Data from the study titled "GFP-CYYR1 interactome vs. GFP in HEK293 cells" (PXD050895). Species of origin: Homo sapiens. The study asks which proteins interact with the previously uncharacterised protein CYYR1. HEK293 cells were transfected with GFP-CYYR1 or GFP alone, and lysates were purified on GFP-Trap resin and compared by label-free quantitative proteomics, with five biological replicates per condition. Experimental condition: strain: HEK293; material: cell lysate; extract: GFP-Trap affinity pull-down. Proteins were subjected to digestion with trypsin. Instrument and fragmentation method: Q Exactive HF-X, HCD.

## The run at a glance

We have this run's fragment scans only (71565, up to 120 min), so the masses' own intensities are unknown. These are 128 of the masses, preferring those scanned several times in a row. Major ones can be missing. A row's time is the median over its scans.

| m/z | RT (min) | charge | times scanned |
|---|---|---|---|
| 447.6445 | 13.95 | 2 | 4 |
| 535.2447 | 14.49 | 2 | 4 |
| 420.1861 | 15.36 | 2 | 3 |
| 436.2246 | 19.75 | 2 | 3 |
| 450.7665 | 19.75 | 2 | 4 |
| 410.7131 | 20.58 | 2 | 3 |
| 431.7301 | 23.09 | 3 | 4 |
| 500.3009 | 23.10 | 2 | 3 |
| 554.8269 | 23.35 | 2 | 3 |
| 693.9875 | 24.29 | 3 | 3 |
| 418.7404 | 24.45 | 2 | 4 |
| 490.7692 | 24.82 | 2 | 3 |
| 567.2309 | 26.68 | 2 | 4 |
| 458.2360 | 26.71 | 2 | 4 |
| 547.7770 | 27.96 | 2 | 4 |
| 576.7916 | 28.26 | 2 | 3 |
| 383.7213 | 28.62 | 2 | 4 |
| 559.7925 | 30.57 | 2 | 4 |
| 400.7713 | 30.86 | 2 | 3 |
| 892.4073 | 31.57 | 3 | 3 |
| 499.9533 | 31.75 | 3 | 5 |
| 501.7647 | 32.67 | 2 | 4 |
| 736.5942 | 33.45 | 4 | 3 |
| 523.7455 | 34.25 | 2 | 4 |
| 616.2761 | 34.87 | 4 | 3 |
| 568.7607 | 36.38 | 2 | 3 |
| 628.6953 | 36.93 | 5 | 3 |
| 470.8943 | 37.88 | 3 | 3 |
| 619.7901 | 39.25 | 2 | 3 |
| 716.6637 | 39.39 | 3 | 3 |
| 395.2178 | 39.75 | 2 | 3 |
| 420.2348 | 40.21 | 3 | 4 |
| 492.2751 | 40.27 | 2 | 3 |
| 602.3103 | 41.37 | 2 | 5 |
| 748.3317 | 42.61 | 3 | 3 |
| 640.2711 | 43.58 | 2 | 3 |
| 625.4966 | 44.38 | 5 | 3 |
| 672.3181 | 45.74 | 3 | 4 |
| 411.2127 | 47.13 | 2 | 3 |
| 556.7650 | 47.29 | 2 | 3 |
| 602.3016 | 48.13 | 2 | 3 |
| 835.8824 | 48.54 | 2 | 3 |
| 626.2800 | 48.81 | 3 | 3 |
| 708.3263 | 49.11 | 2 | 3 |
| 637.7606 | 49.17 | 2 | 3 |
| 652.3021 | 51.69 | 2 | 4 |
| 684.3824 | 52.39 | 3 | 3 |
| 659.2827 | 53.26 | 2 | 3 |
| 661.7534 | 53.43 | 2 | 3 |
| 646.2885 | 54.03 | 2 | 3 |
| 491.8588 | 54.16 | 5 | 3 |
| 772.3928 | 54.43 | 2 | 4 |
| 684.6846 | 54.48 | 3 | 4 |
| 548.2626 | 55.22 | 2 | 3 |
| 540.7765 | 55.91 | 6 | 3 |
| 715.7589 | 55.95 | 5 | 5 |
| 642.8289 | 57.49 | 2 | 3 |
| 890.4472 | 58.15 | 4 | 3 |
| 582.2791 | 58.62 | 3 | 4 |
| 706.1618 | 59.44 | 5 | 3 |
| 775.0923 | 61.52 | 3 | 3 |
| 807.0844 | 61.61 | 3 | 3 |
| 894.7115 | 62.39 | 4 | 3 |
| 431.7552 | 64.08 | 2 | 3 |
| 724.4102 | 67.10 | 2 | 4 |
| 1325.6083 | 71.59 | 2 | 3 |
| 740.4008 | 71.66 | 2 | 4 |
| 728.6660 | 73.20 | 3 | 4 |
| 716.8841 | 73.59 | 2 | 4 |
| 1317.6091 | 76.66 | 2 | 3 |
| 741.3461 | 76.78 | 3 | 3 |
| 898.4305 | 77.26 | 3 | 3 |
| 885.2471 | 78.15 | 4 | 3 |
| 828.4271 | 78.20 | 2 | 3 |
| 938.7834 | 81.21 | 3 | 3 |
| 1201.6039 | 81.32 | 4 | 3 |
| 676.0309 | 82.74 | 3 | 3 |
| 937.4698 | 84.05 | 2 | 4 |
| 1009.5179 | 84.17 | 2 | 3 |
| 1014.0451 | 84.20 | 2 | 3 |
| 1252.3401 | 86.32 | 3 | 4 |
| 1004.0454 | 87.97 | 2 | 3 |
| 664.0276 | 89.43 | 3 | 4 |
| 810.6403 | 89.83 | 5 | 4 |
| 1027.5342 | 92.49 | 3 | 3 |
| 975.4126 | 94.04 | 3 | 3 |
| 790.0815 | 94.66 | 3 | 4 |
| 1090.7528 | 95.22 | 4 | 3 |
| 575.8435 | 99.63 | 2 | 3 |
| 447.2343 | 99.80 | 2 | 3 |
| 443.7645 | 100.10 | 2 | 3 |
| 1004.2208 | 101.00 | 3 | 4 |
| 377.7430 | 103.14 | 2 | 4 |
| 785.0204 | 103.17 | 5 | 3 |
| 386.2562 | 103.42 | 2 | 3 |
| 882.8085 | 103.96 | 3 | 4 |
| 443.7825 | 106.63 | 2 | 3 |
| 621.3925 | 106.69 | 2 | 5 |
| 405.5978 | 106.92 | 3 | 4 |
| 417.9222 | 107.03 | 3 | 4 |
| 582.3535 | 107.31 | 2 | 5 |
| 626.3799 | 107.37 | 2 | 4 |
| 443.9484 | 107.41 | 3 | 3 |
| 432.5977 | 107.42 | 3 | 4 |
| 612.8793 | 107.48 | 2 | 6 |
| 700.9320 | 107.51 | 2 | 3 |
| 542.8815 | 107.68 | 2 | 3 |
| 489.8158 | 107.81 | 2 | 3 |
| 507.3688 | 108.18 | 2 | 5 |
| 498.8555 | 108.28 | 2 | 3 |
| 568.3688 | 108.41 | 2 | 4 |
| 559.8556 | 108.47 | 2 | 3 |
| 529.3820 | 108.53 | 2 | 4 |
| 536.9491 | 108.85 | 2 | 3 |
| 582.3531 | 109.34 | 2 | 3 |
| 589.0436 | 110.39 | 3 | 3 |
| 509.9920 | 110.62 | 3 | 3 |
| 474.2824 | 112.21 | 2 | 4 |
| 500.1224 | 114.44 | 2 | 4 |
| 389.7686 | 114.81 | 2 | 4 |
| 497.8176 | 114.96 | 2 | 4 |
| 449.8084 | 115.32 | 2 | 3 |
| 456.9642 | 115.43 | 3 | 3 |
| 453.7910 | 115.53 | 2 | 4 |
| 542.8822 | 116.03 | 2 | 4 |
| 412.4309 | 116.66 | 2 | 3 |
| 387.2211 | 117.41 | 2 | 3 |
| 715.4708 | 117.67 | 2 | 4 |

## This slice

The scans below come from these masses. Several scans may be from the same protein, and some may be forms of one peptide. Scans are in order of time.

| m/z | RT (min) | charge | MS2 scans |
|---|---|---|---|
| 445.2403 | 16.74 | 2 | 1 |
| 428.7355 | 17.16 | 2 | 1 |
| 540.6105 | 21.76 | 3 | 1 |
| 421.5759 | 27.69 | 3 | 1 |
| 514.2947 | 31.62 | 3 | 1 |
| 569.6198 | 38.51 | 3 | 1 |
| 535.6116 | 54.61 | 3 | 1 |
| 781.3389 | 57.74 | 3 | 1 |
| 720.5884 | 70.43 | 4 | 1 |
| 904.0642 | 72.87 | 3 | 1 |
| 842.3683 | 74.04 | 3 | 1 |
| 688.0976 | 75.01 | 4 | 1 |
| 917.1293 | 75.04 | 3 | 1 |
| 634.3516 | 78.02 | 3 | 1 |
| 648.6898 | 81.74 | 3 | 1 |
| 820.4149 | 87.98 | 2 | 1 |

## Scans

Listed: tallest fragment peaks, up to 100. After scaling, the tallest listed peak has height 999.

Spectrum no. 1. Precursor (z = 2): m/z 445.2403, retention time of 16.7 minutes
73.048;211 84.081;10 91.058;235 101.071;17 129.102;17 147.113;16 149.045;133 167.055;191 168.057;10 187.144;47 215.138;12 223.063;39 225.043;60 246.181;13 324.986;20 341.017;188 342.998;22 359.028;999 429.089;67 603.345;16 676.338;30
Assigned peaks: 147.113 = y1+, 603.345 = y6+, 129.102 = y1-H2O+, 84.081 = imm(K-NH3), 101.071 = imm(Q)
ID: ASQGSQALK
ID confidence: 90%
From: Uncharacterized protein C1orf198 (C1orf198, Q9H425)

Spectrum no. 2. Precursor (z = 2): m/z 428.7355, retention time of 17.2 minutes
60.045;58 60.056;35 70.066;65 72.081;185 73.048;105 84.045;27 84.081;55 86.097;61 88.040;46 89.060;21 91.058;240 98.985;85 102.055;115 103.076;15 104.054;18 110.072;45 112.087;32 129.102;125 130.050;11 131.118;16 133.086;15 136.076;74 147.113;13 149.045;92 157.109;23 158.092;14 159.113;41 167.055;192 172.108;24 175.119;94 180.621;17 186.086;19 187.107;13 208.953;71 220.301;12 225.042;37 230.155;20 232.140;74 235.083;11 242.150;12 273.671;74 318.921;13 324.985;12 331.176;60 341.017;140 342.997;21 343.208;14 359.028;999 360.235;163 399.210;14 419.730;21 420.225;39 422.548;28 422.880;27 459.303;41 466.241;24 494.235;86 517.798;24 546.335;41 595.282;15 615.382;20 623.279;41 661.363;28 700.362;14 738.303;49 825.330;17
Assigned peaks: 175.119 = y1+, 232.140 = y2+, 700.362 = y6+, 157.109 = y1-H2O+, 158.092 = y1-NH3+, 494.235 = b4-H2O+, 419.730 = p-H2O++, 420.225 = p-NH3++, 70.066 = imm(P), 84.045 = imm(E-H2O), 86.097 = imm(L/I), 102.055 = imm(E), 112.087 = imm(R-NH3)
ID: RPEELGR
ID confidence: 90%
From: Inhibin beta B chain (INHBB, P09529)

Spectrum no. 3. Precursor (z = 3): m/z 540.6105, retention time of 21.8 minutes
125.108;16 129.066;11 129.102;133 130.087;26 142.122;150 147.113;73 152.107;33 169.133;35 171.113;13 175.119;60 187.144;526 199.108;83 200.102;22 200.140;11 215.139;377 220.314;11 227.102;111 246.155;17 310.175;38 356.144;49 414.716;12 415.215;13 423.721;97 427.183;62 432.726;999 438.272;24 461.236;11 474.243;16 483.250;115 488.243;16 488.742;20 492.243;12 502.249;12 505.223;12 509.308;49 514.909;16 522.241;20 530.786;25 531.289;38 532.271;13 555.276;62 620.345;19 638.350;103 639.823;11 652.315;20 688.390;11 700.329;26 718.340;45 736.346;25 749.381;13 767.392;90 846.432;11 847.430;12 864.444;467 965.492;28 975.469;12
Assigned peaks: -
ID: unidentified

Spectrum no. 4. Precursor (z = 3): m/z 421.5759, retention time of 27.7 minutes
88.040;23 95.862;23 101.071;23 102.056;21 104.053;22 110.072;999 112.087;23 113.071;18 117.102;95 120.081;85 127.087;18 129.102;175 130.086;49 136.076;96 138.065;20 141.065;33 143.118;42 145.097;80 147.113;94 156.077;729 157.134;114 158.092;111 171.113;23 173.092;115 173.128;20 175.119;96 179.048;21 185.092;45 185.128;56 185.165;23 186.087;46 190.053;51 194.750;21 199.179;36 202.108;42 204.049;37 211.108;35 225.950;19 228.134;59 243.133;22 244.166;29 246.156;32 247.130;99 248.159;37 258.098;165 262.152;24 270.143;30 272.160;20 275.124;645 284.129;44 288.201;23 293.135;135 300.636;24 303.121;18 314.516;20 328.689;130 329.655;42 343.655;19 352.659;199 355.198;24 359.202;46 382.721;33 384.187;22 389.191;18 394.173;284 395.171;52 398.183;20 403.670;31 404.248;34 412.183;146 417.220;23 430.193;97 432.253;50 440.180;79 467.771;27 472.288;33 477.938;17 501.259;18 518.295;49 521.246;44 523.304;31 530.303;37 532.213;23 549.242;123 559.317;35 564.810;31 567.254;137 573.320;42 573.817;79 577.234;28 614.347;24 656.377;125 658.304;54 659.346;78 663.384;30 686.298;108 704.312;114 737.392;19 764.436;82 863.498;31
Assigned peaks: 147.113 = y1+, 248.159 = y2+, 404.248 = y4+, 663.384 = y6+, 764.436 = y7+, 382.721 = y7++, 863.498 = y8+, 432.253 = y8++, 467.771 = y9++, 518.295 = y10++, 228.134 = b2+, 129.102 = y1-H2O+, 130.086 = y1-NH3+, 573.320 = y11-H2O++, 573.817 = y11-NH3++, 211.108 = b2-NH3+, 101.071 = imm(Q), 104.053 = imm(M)
ID: VQTAVTMKGVTK
ID confidence: 90%
From: Charged multivesicular body protein 1a (CHMP1A, Q9HD42)

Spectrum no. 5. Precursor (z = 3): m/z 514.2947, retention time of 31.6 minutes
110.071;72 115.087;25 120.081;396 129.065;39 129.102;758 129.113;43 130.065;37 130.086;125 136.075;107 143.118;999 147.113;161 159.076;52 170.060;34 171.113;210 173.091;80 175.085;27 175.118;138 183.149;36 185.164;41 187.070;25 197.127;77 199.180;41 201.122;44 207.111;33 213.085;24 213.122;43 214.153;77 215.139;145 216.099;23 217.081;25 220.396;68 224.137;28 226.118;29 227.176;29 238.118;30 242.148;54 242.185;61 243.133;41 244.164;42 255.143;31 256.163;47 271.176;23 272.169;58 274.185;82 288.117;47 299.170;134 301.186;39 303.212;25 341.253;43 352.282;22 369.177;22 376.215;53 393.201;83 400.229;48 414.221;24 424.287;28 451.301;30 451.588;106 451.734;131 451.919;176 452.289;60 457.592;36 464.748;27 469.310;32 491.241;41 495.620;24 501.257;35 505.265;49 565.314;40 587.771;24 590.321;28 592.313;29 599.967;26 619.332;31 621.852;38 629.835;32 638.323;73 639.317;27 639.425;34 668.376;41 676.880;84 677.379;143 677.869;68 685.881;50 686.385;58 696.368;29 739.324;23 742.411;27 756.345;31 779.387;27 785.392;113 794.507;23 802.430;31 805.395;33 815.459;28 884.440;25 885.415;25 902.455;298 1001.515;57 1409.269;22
Assigned peaks: 147.113 = y1+, 376.215 = y3+, 491.241 = y4+, 619.332 = y5+, 805.395 = y7+, 902.455 = y8+, 451.734 = y8++, 1001.515 = y9+, 501.257 = y9++, 565.314 = y10++, 621.852 = y11++, 685.881 = y12++, 457.592 = y12+++, 742.411 = y13++, 171.113 = b2+, 299.170 = b3+, 639.425 = b6+, 129.102 = y1-H2O+, 130.086 = y1-NH3+, 884.440 = y8-H2O+, 885.415 = y8-NH3+, 676.880 = y12-H2O++, 677.379 = y12-NH3++, 143.118 = a2+, 271.176 = a3+, 341.253 = internal IKV, 469.310 = internal QIKV, 686.385 = y12++ isotope
ID: GIQIKVPGEKDTQK
ID confidence: 99%
From: tRNA (guanine(26)-N(2))-dimethyltransferase (TRMT1, Q9NXH9)

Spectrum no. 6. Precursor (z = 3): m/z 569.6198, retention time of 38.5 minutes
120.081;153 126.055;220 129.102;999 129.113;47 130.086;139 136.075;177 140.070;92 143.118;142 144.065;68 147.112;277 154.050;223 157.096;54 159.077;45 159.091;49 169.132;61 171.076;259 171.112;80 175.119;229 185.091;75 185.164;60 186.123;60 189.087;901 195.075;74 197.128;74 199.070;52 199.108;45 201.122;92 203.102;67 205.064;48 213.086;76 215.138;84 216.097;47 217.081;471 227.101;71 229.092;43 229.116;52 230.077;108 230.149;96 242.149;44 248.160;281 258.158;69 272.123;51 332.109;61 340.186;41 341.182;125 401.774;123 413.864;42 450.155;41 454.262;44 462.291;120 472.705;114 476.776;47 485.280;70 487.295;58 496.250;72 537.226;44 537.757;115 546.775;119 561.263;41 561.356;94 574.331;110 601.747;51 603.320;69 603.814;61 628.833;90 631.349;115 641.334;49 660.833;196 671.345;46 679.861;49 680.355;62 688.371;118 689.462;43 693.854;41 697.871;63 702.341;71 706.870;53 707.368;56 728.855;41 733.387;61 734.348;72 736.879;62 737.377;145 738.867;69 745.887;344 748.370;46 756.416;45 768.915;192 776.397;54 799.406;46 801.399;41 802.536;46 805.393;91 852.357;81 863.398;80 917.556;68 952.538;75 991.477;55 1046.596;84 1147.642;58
Assigned peaks: 147.112 = y1+, 248.160 = y2+, 462.291 = y4+, 561.356 = y5+, 689.462 = y6+, 802.536 = y7+, 401.774 = y7++, 917.556 = y8+, 1046.596 = y9+, 1147.642 = y10+, 574.331 = y10++, 631.349 = y11++, 688.371 = y12++, 745.887 = y13++, 217.081 = b2+, 332.109 = b3+, 129.102 = y1-H2O+, 130.086 = y1-NH3+, 230.149 = y2-H2O+, 679.861 = y12-NH3++, 736.879 = y13-H2O++, 737.377 = y13-NH3++, 801.399 = y14-H2O++, 199.070 = b2-H2O+, 189.087 = a2+
ID: SEDNNTEDLKVTITK
ID confidence: 99%
From: tRNA wybutosine-synthesizing protein 4 (LCMT2, O60294)

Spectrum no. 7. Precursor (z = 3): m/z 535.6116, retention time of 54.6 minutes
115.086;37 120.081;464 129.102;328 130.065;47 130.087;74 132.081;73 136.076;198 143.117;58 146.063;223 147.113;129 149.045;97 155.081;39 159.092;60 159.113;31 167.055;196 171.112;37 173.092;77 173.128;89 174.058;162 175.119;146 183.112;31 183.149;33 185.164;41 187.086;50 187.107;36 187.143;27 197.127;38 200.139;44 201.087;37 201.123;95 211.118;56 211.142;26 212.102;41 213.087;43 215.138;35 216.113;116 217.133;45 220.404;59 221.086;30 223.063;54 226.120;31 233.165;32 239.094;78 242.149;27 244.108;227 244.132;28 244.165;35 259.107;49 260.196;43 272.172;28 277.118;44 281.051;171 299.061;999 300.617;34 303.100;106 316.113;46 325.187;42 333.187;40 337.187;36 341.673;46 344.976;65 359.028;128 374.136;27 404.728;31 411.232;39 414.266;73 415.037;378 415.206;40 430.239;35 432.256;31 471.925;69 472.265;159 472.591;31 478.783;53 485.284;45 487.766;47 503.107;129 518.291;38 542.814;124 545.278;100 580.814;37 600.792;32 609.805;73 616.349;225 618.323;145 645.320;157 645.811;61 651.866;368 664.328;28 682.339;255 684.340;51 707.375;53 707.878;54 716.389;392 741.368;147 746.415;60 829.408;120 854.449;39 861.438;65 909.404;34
Assigned peaks: 175.119 = y1+, 333.187 = y3+, 430.239 = y4+, 414.266 = y7++, 478.783 = y8++, 542.814 = y9++, 616.349 = y10++, 411.232 = y10+++, 651.866 = y11++, 716.389 = y12++, 174.058 = b1+, 303.100 = b2+, 374.136 = b3+, 707.375 = y12-H2O++, 707.878 = y12-NH3++, 146.063 = a1+, 120.081 = imm(F)
ID: [+42.0106]-MEAFQELRKPSAR
ID confidence: 99%
From: Chromosome alignment-maintaining phosphoprotein 1 (CHAMP1, Q96JM3)
Likely interfering peptide: ARPFPDGLAEDIDKGEVSAR, charge 4, m/z 536.53; its peaks: 432.256 = y4+, 472.265 = b4+, 618.323 = y6+, 741.368 = b7+, 746.415 = y7+, 854.449 = b8+, 861.438 = y8+

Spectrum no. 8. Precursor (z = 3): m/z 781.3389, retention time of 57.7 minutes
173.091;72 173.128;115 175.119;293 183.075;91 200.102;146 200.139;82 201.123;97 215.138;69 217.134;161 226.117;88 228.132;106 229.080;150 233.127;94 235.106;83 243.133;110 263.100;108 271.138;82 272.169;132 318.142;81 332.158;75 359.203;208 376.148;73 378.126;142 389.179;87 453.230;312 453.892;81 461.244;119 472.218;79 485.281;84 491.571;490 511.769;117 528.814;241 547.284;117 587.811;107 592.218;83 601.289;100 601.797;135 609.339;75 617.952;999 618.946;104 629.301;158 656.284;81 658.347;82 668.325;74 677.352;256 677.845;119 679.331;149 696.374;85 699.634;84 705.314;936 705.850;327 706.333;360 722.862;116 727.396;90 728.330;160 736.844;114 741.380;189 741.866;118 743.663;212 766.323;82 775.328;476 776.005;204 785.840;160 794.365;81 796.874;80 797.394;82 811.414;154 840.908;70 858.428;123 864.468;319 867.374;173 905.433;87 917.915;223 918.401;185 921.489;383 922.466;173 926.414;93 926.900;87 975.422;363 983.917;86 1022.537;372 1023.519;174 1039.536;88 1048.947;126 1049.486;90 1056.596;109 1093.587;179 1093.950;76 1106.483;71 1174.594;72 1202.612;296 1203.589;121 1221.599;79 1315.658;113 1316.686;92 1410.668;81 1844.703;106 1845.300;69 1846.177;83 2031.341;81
Assigned peaks: 175.119 = y1+, 601.289 = y12++, 679.331 = y13++, 736.844 = y14++, 794.365 = y15++, 926.414 = y17++, 983.917 = y18++, 656.284 = y18+++, 705.314 = y19+++, 229.080 = b2+, 376.148 = b3+, 592.218 = b5+, 629.301 = y7-NH3+, 728.330 = y14-NH3++, 785.840 = y15-NH3++, 867.374 = y16-NH3++, 917.915 = y17-NH3++, 975.422 = y18-NH3++, 1048.947 = y19-NH3++, 1106.483 = y20-NH3++, 775.328 = p-H2O+++
ID: [+42.0106]-ADFDTYDDRAYSSFGGGRGSR
ID confidence: 90%
From: Eukaryotic translation initiation factor 4H (EIF4H, Q15056)
Likely interfering peptide: LSLQERPAGSYLEAQAGPYATGPASHISPR, charge 4, m/z 781.90; its peaks: 201.123 = b2+, 272.169 = y2+, 359.203 = y3+, 609.339 = y5+, 696.374 = y6+, 1202.612 = b11+

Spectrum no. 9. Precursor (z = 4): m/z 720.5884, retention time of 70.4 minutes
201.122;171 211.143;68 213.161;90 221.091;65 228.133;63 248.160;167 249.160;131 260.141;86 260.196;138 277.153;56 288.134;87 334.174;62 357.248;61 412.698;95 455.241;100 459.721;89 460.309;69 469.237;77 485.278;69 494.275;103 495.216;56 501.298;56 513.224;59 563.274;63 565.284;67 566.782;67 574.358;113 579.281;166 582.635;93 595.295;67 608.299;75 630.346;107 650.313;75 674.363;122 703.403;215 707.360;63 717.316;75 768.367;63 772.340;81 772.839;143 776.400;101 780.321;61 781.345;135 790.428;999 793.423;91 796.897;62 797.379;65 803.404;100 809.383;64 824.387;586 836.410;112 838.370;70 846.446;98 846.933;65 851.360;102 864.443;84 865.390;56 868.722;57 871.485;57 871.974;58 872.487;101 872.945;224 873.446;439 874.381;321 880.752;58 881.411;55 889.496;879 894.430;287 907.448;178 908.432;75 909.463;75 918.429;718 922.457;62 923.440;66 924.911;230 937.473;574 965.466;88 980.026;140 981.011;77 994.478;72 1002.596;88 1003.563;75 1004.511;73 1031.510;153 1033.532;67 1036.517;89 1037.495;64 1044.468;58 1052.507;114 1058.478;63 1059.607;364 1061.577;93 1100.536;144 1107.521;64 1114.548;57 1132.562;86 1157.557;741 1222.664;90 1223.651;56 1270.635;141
Assigned peaks: 248.160 = y2+, 563.274 = y4+, 650.313 = y5+, 797.379 = y6+, 894.430 = y7+, 965.466 = y8+, 1052.507 = y9+, 595.295 = y10++, 717.316 = y12++, 781.345 = y13++, 874.381 = y14++, 924.911 = y15++, 674.363 = b6+, 803.404 = b7+, 918.429 = b8+, 459.721 = b8++, 1031.510 = b9+, 1132.562 = b10+, 566.782 = b10++, 772.340 = y13-H2O++, 865.390 = y14-H2O++, 485.278 = b4-NH3+, 1114.548 = b10-H2O+, 772.839 = b13-NH3++
ID: VVRFGDEDLTWQDEHSAPFSWETK
ID confidence: 99%
From: Uncharacterized protein C1orf198 (C1orf198, Q9H425)
Likely interfering peptide: VGSHITGGDIYGIVSENSLIK, charge 3, m/z 720.38; its peaks: 260.196 = y2+, 460.309 = y4+, 574.358 = y5+, 790.428 = y7+, 824.387 = b9+, 889.496 = y8+, 937.473 = b10+, 1059.607 = y10+, 1100.536 = b11+, 1157.557 = b12+, 1222.664 = y11+, 1270.635 = b13+

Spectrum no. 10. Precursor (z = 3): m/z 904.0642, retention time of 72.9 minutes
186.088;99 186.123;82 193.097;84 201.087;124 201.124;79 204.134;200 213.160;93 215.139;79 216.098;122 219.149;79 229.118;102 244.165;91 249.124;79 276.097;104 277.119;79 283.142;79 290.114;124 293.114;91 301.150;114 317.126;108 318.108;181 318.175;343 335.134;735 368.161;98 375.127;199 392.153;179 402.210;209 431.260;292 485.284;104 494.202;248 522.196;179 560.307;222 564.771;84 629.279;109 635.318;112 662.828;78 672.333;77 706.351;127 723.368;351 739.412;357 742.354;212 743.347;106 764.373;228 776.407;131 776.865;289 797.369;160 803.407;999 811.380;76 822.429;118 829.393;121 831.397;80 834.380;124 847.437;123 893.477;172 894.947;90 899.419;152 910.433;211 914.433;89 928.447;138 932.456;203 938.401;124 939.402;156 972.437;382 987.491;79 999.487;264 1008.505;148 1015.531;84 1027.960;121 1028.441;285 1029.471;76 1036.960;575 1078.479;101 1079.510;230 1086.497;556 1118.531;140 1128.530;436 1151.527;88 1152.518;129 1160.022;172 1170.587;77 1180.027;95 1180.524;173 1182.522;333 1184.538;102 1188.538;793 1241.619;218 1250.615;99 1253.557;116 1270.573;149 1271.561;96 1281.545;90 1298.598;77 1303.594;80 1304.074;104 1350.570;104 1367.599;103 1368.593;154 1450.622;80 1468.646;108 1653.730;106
Assigned peaks: 204.134 = y2+, 318.175 = y3+, 431.260 = y4+, 560.307 = y5+, 723.368 = y6+, 822.429 = y7+, 893.477 = y8+, 1008.505 = y9+, 776.865 = y14++, 834.380 = y15++, 972.437 = y17++, 1036.960 = y18++, 1086.497 = y19++, 1160.022 = y20++, 1188.538 = y21++, 1298.598 = y23++, 335.134 = b3+, 392.153 = b4+, 186.123 = y2-H2O+, 301.150 = y3-NH3+, 706.351 = y6-NH3+, 1027.960 = y18-H2O++, 1028.441 = y18-NH3++, 1151.527 = y20-NH3++, 1180.027 = y21-NH3++, 317.126 = b3-H2O+, 318.108 = b3-NH3+, 375.127 = b4-NH3+, 522.196 = b5-NH3+, 201.124 = internal VE-CO, 229.118 = internal VE, 249.124 = internal EF-CO, 277.119 = internal EF, 293.114 = internal YE, 368.161 = internal YGF, 1180.524 = y21-NH3++ isotope
ID: NGYGFVEFEDSRDADDAVYELNGK
ID confidence: 99%
From: Serine/arginine-rich splicing factor 6 (SRSF6, Q13247)
Likely interfering peptide: AYHEQLSVAEITNACFEPANQM[+15.9949]VK, charge 3, m/z 903.76; its peaks: 635.318 = y5+, 742.354 = b6+, 803.407 = y7+, 928.447 = b8+, 932.456 = y8+, 999.487 = b9+, 1128.530 = b10+, 1182.522 = y10+, 1241.619 = b11+

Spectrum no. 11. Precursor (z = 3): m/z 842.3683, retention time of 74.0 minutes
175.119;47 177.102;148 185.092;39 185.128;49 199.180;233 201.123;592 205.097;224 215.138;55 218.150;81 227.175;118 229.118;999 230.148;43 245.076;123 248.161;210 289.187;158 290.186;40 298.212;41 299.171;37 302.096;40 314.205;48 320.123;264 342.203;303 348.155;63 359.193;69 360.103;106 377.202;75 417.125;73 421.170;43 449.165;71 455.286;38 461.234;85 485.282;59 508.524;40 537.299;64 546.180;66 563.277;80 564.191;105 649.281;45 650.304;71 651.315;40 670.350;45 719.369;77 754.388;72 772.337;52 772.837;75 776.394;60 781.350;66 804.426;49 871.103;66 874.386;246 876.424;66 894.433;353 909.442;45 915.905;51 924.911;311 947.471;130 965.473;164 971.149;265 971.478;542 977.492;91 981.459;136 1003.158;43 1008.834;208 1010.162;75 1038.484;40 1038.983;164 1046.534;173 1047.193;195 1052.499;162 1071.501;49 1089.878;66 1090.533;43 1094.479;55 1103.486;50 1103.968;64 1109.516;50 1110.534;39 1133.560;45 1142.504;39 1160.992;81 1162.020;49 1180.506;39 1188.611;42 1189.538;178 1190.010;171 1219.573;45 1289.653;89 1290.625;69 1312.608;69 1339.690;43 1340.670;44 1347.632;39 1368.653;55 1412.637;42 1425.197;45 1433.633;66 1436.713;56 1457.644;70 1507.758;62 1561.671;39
Relative to scan 9, this peptide measures about 354.24 Da lighter. Shared peaks include scan 9's y4+, y5+, y7+, y8+, y9+, y13++, y14++ and y15++. Moved by the same mass: that scan's b6+ to 320.123 (b3+ here), b7+ to 449.165 (b4+ here), b8+ to 564.191 (b5+ here).
Assigned peaks: 248.161 = y2+, 377.202 = y3+, 563.277 = y4+, 650.304 = y5+, 894.433 = y7+, 965.473 = y8+, 1052.499 = y9+, 1433.633 = y12+, 1561.671 = y13+, 781.350 = y13++, 874.386 = y14++, 924.911 = y15++, 981.459 = y16++, 1038.983 = y17++, 1103.486 = y18++, 1160.992 = y19++, 205.097 = b2+, 320.123 = b3+, 449.165 = b4+, 564.191 = b5+, 1190.010 = b20++, 230.148 = y2-H2O+, 359.193 = y3-H2O+, 876.424 = y7-H2O+, 947.471 = y8-H2O+, 772.337 = y13-H2O++, 772.837 = y13-NH3++, 915.905 = y15-H2O++, 1094.479 = y18-H2O++, 1180.506 = y20-H2O++, 546.180 = b5-H2O+, 177.102 = a2+, 421.170 = a4+, 302.096 = internal GDE, 360.103 = internal DED, 417.125 = internal GDED
ID: FGDEDLTWQDEHSAPFSWETK
ID confidence: 99%
From: Uncharacterized protein C1orf198 (C1orf198, Q9H425)
Likely interfering peptide: VEIIANDQGNRTTPSYVAFTDTERLIGDAAK, charge 4, m/z 842.18; its peaks: 218.150 = y2+, 229.118 = b2+, 289.187 = y3+, 342.203 = b3+, 455.286 = b4+, 461.234 = y5+

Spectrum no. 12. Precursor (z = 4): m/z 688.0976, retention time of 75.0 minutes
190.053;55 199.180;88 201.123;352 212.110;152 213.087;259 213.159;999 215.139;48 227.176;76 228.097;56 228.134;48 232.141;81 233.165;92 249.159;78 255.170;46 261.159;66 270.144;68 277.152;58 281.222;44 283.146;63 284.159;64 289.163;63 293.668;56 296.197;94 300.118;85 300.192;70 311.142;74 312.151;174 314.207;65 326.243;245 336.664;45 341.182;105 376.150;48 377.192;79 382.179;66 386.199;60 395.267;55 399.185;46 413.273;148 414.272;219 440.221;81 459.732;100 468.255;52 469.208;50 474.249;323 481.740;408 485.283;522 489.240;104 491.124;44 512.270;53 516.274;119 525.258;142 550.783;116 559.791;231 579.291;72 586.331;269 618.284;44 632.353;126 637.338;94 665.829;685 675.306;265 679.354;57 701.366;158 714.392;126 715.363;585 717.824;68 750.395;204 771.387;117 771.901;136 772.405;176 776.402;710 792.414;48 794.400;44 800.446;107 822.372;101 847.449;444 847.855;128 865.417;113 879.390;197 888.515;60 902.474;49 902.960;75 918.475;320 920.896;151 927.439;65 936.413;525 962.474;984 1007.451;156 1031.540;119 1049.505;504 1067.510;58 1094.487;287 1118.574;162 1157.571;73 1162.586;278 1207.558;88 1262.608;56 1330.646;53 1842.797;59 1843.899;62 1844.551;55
Assigned peaks: 232.141 = y2+, 489.240 = y4+, 618.284 = y5+, 675.306 = y6+, 822.372 = y7+, 879.390 = y8+, 936.413 = y9+, 1007.451 = y10+, 1094.487 = y11+, 1207.558 = y12+, 377.192 = b3+, 336.664 = b6++, 771.387 = b7+, 386.199 = b7++, 459.732 = b8++, 1031.540 = b9+, 516.274 = b9++, 1118.574 = b10+, 559.791 = b10++, 1330.646 = b12+, 665.829 = b12++, 715.363 = b13++, 771.901 = b14++, 701.366 = y14-H2O++, 550.783 = b10-H2O++, 296.197 = internal ILS-H2O, 300.118 = internal SPD, 314.207 = internal ILS, 326.243 = internal VIL, 399.185 = internal SPDV, 413.273 = internal VILS, 772.405 = b14++ isotope
ID: RYGHASVFLSPDVILSAGGFGEQEGR
ID confidence: 99%
From: tRNA wybutosine-synthesizing protein 4 (LCMT2, O60294)

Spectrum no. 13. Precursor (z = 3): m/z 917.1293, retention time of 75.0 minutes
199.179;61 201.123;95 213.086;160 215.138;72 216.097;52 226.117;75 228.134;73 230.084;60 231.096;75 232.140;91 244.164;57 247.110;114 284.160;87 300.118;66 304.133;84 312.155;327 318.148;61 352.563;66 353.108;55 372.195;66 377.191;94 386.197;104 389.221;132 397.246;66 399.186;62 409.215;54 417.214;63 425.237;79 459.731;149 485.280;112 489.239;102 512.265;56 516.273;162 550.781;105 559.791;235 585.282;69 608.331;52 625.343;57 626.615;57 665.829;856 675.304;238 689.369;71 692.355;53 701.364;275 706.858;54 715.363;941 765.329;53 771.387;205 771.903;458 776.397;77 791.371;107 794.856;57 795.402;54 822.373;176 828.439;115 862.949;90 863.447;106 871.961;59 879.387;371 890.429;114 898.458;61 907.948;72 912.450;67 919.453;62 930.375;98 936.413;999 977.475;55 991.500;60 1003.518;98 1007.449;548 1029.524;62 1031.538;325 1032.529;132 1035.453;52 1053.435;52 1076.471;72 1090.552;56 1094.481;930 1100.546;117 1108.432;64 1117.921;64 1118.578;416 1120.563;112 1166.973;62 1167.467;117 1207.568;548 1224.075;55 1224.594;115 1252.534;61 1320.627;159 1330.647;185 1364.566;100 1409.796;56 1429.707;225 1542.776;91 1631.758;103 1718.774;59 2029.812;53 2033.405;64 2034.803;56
Same neutral mass as scan 12, in a different charge state and at about the same time. Shared peaks include that scan's y4+, y6+, y7+, y8+, y9+, y10+, y11+ and y12+.
Assigned peaks: 232.140 = y2+, 489.239 = y4+, 675.304 = y6+, 822.373 = y7+, 879.387 = y8+, 936.413 = y9+, 1007.449 = y10+, 1094.481 = y11+, 1207.568 = y12+, 377.191 = b3+, 585.282 = b5+, 771.387 = b7+, 386.197 = b7++, 459.731 = b8++, 1031.538 = b9+, 516.273 = b9++, 1118.578 = b10+, 559.791 = b10++, 1330.647 = b12+, 665.829 = b12++, 1429.707 = b13+, 715.363 = b13++, 771.903 = b14++, 828.439 = b15++, 871.961 = b16++, 1076.471 = y11-H2O+, 701.364 = y14-H2O++, 907.948 = y18-NH3++, 550.781 = b10-H2O++, 862.949 = b16-H2O++, 863.447 = b16-NH3++, 1029.524 = b20-NH3++, 201.123 = internal LS, 213.086 = internal PD, 216.097 = internal SAG, 300.118 = internal SPD, 312.155 = internal PDV, 399.186 = internal SPDV, 425.237 = internal PDVI
ID: RYGHASVFLSPDVILSAGGFGEQEGR
ID confidence: 99%
From: tRNA wybutosine-synthesizing protein 4 (LCMT2, O60294)

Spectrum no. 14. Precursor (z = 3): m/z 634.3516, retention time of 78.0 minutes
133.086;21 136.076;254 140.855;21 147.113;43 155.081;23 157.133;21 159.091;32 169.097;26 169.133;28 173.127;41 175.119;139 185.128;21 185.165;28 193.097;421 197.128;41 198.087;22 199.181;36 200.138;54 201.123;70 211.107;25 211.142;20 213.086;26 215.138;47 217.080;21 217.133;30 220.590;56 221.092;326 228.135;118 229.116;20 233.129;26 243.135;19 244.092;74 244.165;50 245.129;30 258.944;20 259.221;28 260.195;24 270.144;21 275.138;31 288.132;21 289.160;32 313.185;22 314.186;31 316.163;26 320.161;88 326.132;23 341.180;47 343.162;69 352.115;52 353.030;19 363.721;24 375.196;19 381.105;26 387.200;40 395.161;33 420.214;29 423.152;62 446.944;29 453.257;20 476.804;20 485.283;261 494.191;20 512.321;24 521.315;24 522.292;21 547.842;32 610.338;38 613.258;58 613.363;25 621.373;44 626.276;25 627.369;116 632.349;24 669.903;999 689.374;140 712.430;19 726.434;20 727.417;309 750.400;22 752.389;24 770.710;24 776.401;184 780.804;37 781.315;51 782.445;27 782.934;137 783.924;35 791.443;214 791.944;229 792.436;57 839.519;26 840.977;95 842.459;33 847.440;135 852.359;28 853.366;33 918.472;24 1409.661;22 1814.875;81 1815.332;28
Assigned peaks: 175.119 = y1+, 627.369 = y6+, 314.186 = y6++, 726.434 = y7+, 363.721 = y7++, 839.519 = y8+, 476.804 = y9++, 512.321 = y10++, 547.842 = y11++, 621.373 = y12++, 669.903 = y13++, 727.417 = y14++, 791.443 = y15++, 840.977 = y16++, 221.092 = b2+, 320.161 = b3+, 610.338 = y6-NH3+, 782.445 = y15-H2O++, 782.934 = y15-NH3++, 193.097 = a2+, 155.081 = internal PG, 157.133 = internal AL-CO, 169.133 = internal VP-CO, 185.128 = internal AL, 197.128 = internal VP, 200.138 = internal VQ-CO, 213.086 = internal DP, 217.133 = internal PF-CO, 228.135 = internal VQ, 244.092 = internal QD, 245.129 = internal PF, 316.163 = internal PFA, 343.162 = internal VQD, 387.200 = internal PFAA, 453.257 = internal PGAAR, 136.076 = imm(Y), 791.944 = y15++ isotope
ID: GYVQDPFAALLVPGAARR
ID confidence: 99%
From: tRNA wybutosine-synthesizing protein 4 (LCMT2, O60294)

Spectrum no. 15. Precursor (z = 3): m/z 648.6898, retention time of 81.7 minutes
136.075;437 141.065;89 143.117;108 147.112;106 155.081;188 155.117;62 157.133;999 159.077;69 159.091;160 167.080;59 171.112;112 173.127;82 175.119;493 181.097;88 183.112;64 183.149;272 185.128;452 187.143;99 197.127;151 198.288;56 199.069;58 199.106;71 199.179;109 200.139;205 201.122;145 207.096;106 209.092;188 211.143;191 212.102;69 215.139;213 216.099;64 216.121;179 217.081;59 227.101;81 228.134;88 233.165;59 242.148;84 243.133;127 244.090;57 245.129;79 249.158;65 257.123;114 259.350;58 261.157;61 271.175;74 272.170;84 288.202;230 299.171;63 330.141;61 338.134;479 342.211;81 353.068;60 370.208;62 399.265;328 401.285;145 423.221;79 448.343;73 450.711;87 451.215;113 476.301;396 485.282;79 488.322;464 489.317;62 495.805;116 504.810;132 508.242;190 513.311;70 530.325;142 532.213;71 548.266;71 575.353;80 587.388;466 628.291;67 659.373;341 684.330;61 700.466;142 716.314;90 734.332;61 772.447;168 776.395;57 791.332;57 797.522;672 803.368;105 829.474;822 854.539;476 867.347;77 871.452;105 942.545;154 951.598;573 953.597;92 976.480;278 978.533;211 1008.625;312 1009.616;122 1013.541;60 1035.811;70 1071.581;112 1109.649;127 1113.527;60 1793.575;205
Assigned peaks: 175.119 = y1+, 288.202 = y2+, 401.285 = y3+, 488.322 = y4+, 587.388 = y5+, 700.466 = y6+, 797.522 = y7+, 399.265 = y7++, 854.539 = y8+, 951.598 = y9+, 476.301 = y9++, 1008.625 = y10+, 504.810 = y10++, 1109.649 = y11+, 185.128 = b2+, 242.148 = b3+, 299.171 = b4+, 370.208 = b5+, 734.332 = b9+, 271.175 = y2-NH3+, 495.805 = y10-H2O++, 871.452 = y19-H2O++, 157.133 = a2+, 342.211 = a5+, 141.065 = internal AS-H2O, 143.117 = internal LG-CO, 155.081 = internal GP, 159.077 = internal AS, 171.112 = internal LG, 173.127 = internal SL-CO, 183.112 = internal SL-H2O, 183.149 = internal PL-CO, 201.122 = internal SL, 211.143 = internal PL, 212.102 = internal GPG, 216.099 = internal GAS, 228.134 = internal LGG, 136.075 = imm(Y)
ID: ALGGASGGYTTGPGPLVSLLR
ID confidence: 99%
From: 2-amino-3-ketobutyrate coenzyme A ligase, mitochondrial (GCAT, O75600)

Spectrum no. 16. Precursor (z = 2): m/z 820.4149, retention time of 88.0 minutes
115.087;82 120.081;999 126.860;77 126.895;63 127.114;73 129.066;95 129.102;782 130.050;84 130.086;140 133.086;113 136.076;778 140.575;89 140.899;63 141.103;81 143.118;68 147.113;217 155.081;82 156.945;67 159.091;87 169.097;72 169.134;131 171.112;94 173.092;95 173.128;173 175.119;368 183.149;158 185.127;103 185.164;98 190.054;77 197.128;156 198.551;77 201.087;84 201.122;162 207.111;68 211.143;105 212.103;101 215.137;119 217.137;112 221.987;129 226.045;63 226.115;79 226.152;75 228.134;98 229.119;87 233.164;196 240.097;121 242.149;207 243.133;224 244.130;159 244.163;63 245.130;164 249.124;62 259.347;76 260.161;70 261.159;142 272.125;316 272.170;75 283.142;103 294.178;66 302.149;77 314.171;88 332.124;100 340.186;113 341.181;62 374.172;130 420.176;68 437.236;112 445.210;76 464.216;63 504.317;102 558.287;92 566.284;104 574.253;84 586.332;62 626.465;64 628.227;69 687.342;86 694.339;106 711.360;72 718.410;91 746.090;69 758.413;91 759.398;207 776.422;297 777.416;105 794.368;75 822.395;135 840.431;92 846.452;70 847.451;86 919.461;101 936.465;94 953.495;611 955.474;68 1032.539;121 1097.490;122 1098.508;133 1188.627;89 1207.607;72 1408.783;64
Assigned peaks: 260.161 = y2+, 759.398 = y6+, 953.495 = y8+, 245.130 = b2+, 374.172 = b3+, 445.210 = b4+, 558.287 = b5+, 687.342 = b6+, 242.149 = y2-H2O+, 243.133 = y2-NH3+, 936.465 = y8-NH3+, 217.137 = a2+
ID: LMEALEPPLEEQQI
ID confidence: 90%
From: Chromosome alignment-maintaining phosphoprotein 1 (CHAMP1, Q96JM3)

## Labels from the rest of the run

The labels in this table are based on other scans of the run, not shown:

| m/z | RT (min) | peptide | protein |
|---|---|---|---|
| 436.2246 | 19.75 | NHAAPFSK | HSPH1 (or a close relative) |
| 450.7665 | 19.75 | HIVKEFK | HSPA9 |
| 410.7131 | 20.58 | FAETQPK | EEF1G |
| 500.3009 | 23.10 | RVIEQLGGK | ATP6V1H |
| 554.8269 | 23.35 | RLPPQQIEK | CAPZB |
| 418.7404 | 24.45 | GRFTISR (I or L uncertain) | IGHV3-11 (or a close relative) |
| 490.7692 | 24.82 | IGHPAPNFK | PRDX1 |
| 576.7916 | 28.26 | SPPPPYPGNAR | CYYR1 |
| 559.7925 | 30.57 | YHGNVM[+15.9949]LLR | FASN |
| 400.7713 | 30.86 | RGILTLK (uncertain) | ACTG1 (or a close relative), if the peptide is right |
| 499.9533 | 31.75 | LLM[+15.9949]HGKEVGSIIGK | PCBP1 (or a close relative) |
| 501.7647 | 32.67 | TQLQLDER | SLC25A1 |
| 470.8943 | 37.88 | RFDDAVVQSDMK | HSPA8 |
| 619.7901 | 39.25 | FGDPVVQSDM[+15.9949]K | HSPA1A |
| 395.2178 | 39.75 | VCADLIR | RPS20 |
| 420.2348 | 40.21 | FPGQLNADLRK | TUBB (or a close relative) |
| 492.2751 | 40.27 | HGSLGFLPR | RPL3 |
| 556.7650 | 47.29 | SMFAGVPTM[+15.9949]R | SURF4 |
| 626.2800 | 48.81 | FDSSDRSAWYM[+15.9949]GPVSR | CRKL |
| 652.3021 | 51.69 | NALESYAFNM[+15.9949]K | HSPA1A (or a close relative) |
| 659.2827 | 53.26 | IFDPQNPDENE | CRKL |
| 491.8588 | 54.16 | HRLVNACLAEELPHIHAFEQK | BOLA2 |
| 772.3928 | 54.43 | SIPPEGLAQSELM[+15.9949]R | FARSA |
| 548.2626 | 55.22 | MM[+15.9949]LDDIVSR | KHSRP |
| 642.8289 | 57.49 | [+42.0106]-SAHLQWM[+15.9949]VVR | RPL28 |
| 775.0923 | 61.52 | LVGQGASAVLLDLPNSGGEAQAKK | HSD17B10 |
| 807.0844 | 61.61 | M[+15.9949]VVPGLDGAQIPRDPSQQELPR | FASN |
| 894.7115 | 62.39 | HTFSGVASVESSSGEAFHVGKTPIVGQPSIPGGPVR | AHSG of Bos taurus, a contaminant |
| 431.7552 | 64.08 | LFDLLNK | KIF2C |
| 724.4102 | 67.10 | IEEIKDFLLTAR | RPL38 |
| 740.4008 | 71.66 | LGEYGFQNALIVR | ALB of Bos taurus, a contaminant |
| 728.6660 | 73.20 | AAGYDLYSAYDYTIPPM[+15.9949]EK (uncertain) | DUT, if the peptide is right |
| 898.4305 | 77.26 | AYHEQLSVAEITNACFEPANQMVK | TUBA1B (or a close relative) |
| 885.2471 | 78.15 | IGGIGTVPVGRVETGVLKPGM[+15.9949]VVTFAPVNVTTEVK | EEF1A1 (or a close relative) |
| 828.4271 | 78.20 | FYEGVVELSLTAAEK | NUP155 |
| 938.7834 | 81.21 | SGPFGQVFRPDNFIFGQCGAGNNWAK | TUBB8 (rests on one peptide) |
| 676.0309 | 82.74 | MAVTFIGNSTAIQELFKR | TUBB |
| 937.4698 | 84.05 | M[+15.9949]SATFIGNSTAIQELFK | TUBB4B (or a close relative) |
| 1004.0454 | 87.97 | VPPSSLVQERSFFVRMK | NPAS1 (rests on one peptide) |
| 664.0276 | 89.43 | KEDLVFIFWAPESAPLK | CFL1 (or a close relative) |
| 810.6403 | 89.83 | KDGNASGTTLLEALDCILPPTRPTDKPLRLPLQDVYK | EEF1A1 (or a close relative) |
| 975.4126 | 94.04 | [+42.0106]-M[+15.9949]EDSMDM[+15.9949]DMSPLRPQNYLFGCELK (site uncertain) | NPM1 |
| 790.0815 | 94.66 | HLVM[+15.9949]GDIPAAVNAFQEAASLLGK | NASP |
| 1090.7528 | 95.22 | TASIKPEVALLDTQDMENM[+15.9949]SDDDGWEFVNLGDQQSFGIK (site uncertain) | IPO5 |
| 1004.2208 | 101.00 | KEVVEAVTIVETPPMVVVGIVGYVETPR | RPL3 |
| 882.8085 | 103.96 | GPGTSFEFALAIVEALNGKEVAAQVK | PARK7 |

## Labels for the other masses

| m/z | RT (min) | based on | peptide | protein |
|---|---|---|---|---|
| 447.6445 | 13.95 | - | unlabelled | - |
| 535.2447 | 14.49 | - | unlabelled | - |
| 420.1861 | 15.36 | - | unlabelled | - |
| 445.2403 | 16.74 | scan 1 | ASQGSQALK | C1orf198 |
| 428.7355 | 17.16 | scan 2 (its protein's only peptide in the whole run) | RPEELGR | INHBB (rests on one peptide) |
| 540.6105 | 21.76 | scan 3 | unlabelled | - |
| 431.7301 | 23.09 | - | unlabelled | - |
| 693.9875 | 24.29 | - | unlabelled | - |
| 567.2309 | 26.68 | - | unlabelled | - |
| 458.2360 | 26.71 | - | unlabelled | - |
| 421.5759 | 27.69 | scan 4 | VQTAVTMKGVTK | CHMP1A |
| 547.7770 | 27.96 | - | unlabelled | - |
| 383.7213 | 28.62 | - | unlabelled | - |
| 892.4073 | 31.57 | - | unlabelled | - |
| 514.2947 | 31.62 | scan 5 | GIQIKVPGEKDTQK | TRMT1 |
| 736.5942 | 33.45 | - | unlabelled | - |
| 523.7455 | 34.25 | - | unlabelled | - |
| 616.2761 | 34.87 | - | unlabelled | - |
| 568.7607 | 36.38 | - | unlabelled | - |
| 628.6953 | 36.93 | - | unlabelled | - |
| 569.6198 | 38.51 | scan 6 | SEDNNTEDLKVTITK | LCMT2 |
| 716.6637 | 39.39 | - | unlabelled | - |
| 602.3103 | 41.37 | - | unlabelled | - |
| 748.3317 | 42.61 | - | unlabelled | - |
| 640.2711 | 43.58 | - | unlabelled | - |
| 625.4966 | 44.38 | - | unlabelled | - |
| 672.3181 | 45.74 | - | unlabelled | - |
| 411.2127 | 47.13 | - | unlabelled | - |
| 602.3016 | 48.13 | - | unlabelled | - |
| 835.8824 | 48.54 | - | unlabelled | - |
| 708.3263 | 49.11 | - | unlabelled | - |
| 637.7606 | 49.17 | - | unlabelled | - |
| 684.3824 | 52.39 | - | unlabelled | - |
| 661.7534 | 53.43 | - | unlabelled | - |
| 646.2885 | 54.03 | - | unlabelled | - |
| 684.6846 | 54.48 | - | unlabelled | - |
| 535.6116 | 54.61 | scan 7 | [+42.0106]-MEAFQELRKPSAR | CHAMP1 |
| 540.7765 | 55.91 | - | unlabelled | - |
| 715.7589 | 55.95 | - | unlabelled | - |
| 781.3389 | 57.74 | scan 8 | [+42.0106]-ADFDTYDDRAYSSFGGGRGSR | EIF4H |
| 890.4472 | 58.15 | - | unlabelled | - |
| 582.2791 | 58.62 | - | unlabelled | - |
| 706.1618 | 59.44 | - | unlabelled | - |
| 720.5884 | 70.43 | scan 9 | VVRFGDEDLTWQDEHSAPFSWETK | C1orf198 |
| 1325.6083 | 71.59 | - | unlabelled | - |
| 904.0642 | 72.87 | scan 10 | NGYGFVEFEDSRDADDAVYELNGK | SRSF6 |
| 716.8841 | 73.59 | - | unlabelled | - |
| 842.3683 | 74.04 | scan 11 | FGDEDLTWQDEHSAPFSWETK | C1orf198 |
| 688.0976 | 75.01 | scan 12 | RYGHASVFLSPDVILSAGGFGEQEGR | LCMT2 |
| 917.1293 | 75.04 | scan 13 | RYGHASVFLSPDVILSAGGFGEQEGR | LCMT2 |
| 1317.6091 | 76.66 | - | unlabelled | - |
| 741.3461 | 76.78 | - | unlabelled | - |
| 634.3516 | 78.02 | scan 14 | GYVQDPFAALLVPGAARR | LCMT2 |
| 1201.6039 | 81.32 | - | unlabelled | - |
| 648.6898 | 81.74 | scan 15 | ALGGASGGYTTGPGPLVSLLR | GCAT |
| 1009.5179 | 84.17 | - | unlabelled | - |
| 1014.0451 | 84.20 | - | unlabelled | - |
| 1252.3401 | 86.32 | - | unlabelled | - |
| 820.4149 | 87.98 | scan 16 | LMEALEPPLEEQQI | CHAMP1 |
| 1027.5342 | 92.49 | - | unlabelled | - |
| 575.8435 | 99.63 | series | probably an ethoxylated polymer, in a series 44.026 Da apart in neutral mass | - |
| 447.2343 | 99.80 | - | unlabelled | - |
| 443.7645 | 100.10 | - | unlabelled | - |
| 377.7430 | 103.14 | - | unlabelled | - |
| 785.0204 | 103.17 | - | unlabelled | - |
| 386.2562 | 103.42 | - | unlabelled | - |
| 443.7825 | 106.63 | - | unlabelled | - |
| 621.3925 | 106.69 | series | probably an ethoxylated polymer, in a series 44.026 Da apart in neutral mass | - |
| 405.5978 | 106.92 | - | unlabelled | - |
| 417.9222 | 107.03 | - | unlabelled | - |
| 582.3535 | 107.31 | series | probably an ethoxylated polymer, in a series 44.026 Da apart in neutral mass | - |
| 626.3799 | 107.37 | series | probably an ethoxylated polymer, in a series 44.026 Da apart in neutral mass | - |
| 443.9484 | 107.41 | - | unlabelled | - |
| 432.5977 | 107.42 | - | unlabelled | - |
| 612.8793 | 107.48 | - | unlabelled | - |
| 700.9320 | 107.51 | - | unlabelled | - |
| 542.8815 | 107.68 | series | probably an ethoxylated polymer, in a series 44.026 Da apart in neutral mass | - |
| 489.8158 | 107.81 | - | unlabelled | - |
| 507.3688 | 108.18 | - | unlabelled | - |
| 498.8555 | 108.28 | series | probably an ethoxylated polymer, in a series 44.026 Da apart in neutral mass | - |
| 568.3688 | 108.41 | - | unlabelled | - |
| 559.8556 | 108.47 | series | probably an ethoxylated polymer, in a series 44.026 Da apart in neutral mass | - |
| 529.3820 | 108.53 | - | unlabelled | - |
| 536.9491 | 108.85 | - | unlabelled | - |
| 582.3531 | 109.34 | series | probably an ethoxylated polymer, in a series 44.026 Da apart in neutral mass | - |
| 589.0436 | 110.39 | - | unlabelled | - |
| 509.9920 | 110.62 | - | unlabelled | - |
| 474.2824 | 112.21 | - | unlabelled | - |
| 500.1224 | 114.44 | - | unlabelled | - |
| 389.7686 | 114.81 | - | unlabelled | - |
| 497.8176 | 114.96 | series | probably an ethoxylated polymer, in a series 44.026 Da apart in neutral mass | - |
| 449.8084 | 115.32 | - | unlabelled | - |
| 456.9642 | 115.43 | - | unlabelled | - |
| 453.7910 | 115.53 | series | probably an ethoxylated polymer, in a series 44.026 Da apart in neutral mass | - |
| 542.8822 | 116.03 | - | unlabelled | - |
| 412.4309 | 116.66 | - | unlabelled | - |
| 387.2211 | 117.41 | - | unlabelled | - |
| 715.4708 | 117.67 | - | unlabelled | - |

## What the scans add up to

- Scans 1, 9 and 11: 3 peptides of Uncharacterized protein C1orf198 (C1orf198, Q9H425). These scans cover residues 105-128 and 158-166 of its 327 residues.
- Scans 6, 12, 13 and 14: 3 peptides of tRNA wybutosine-synthesizing protein 4 (LCMT2, O60294). These scans cover residues 31-48, 357-382 and 454-468 of its 686 residues.
- Scans 7 and 16: 2 peptides of Chromosome alignment-maintaining phosphoprotein 1 (CHAMP1, Q96JM3). These scans cover residues 1-13 and 799-812 of its 812 residues.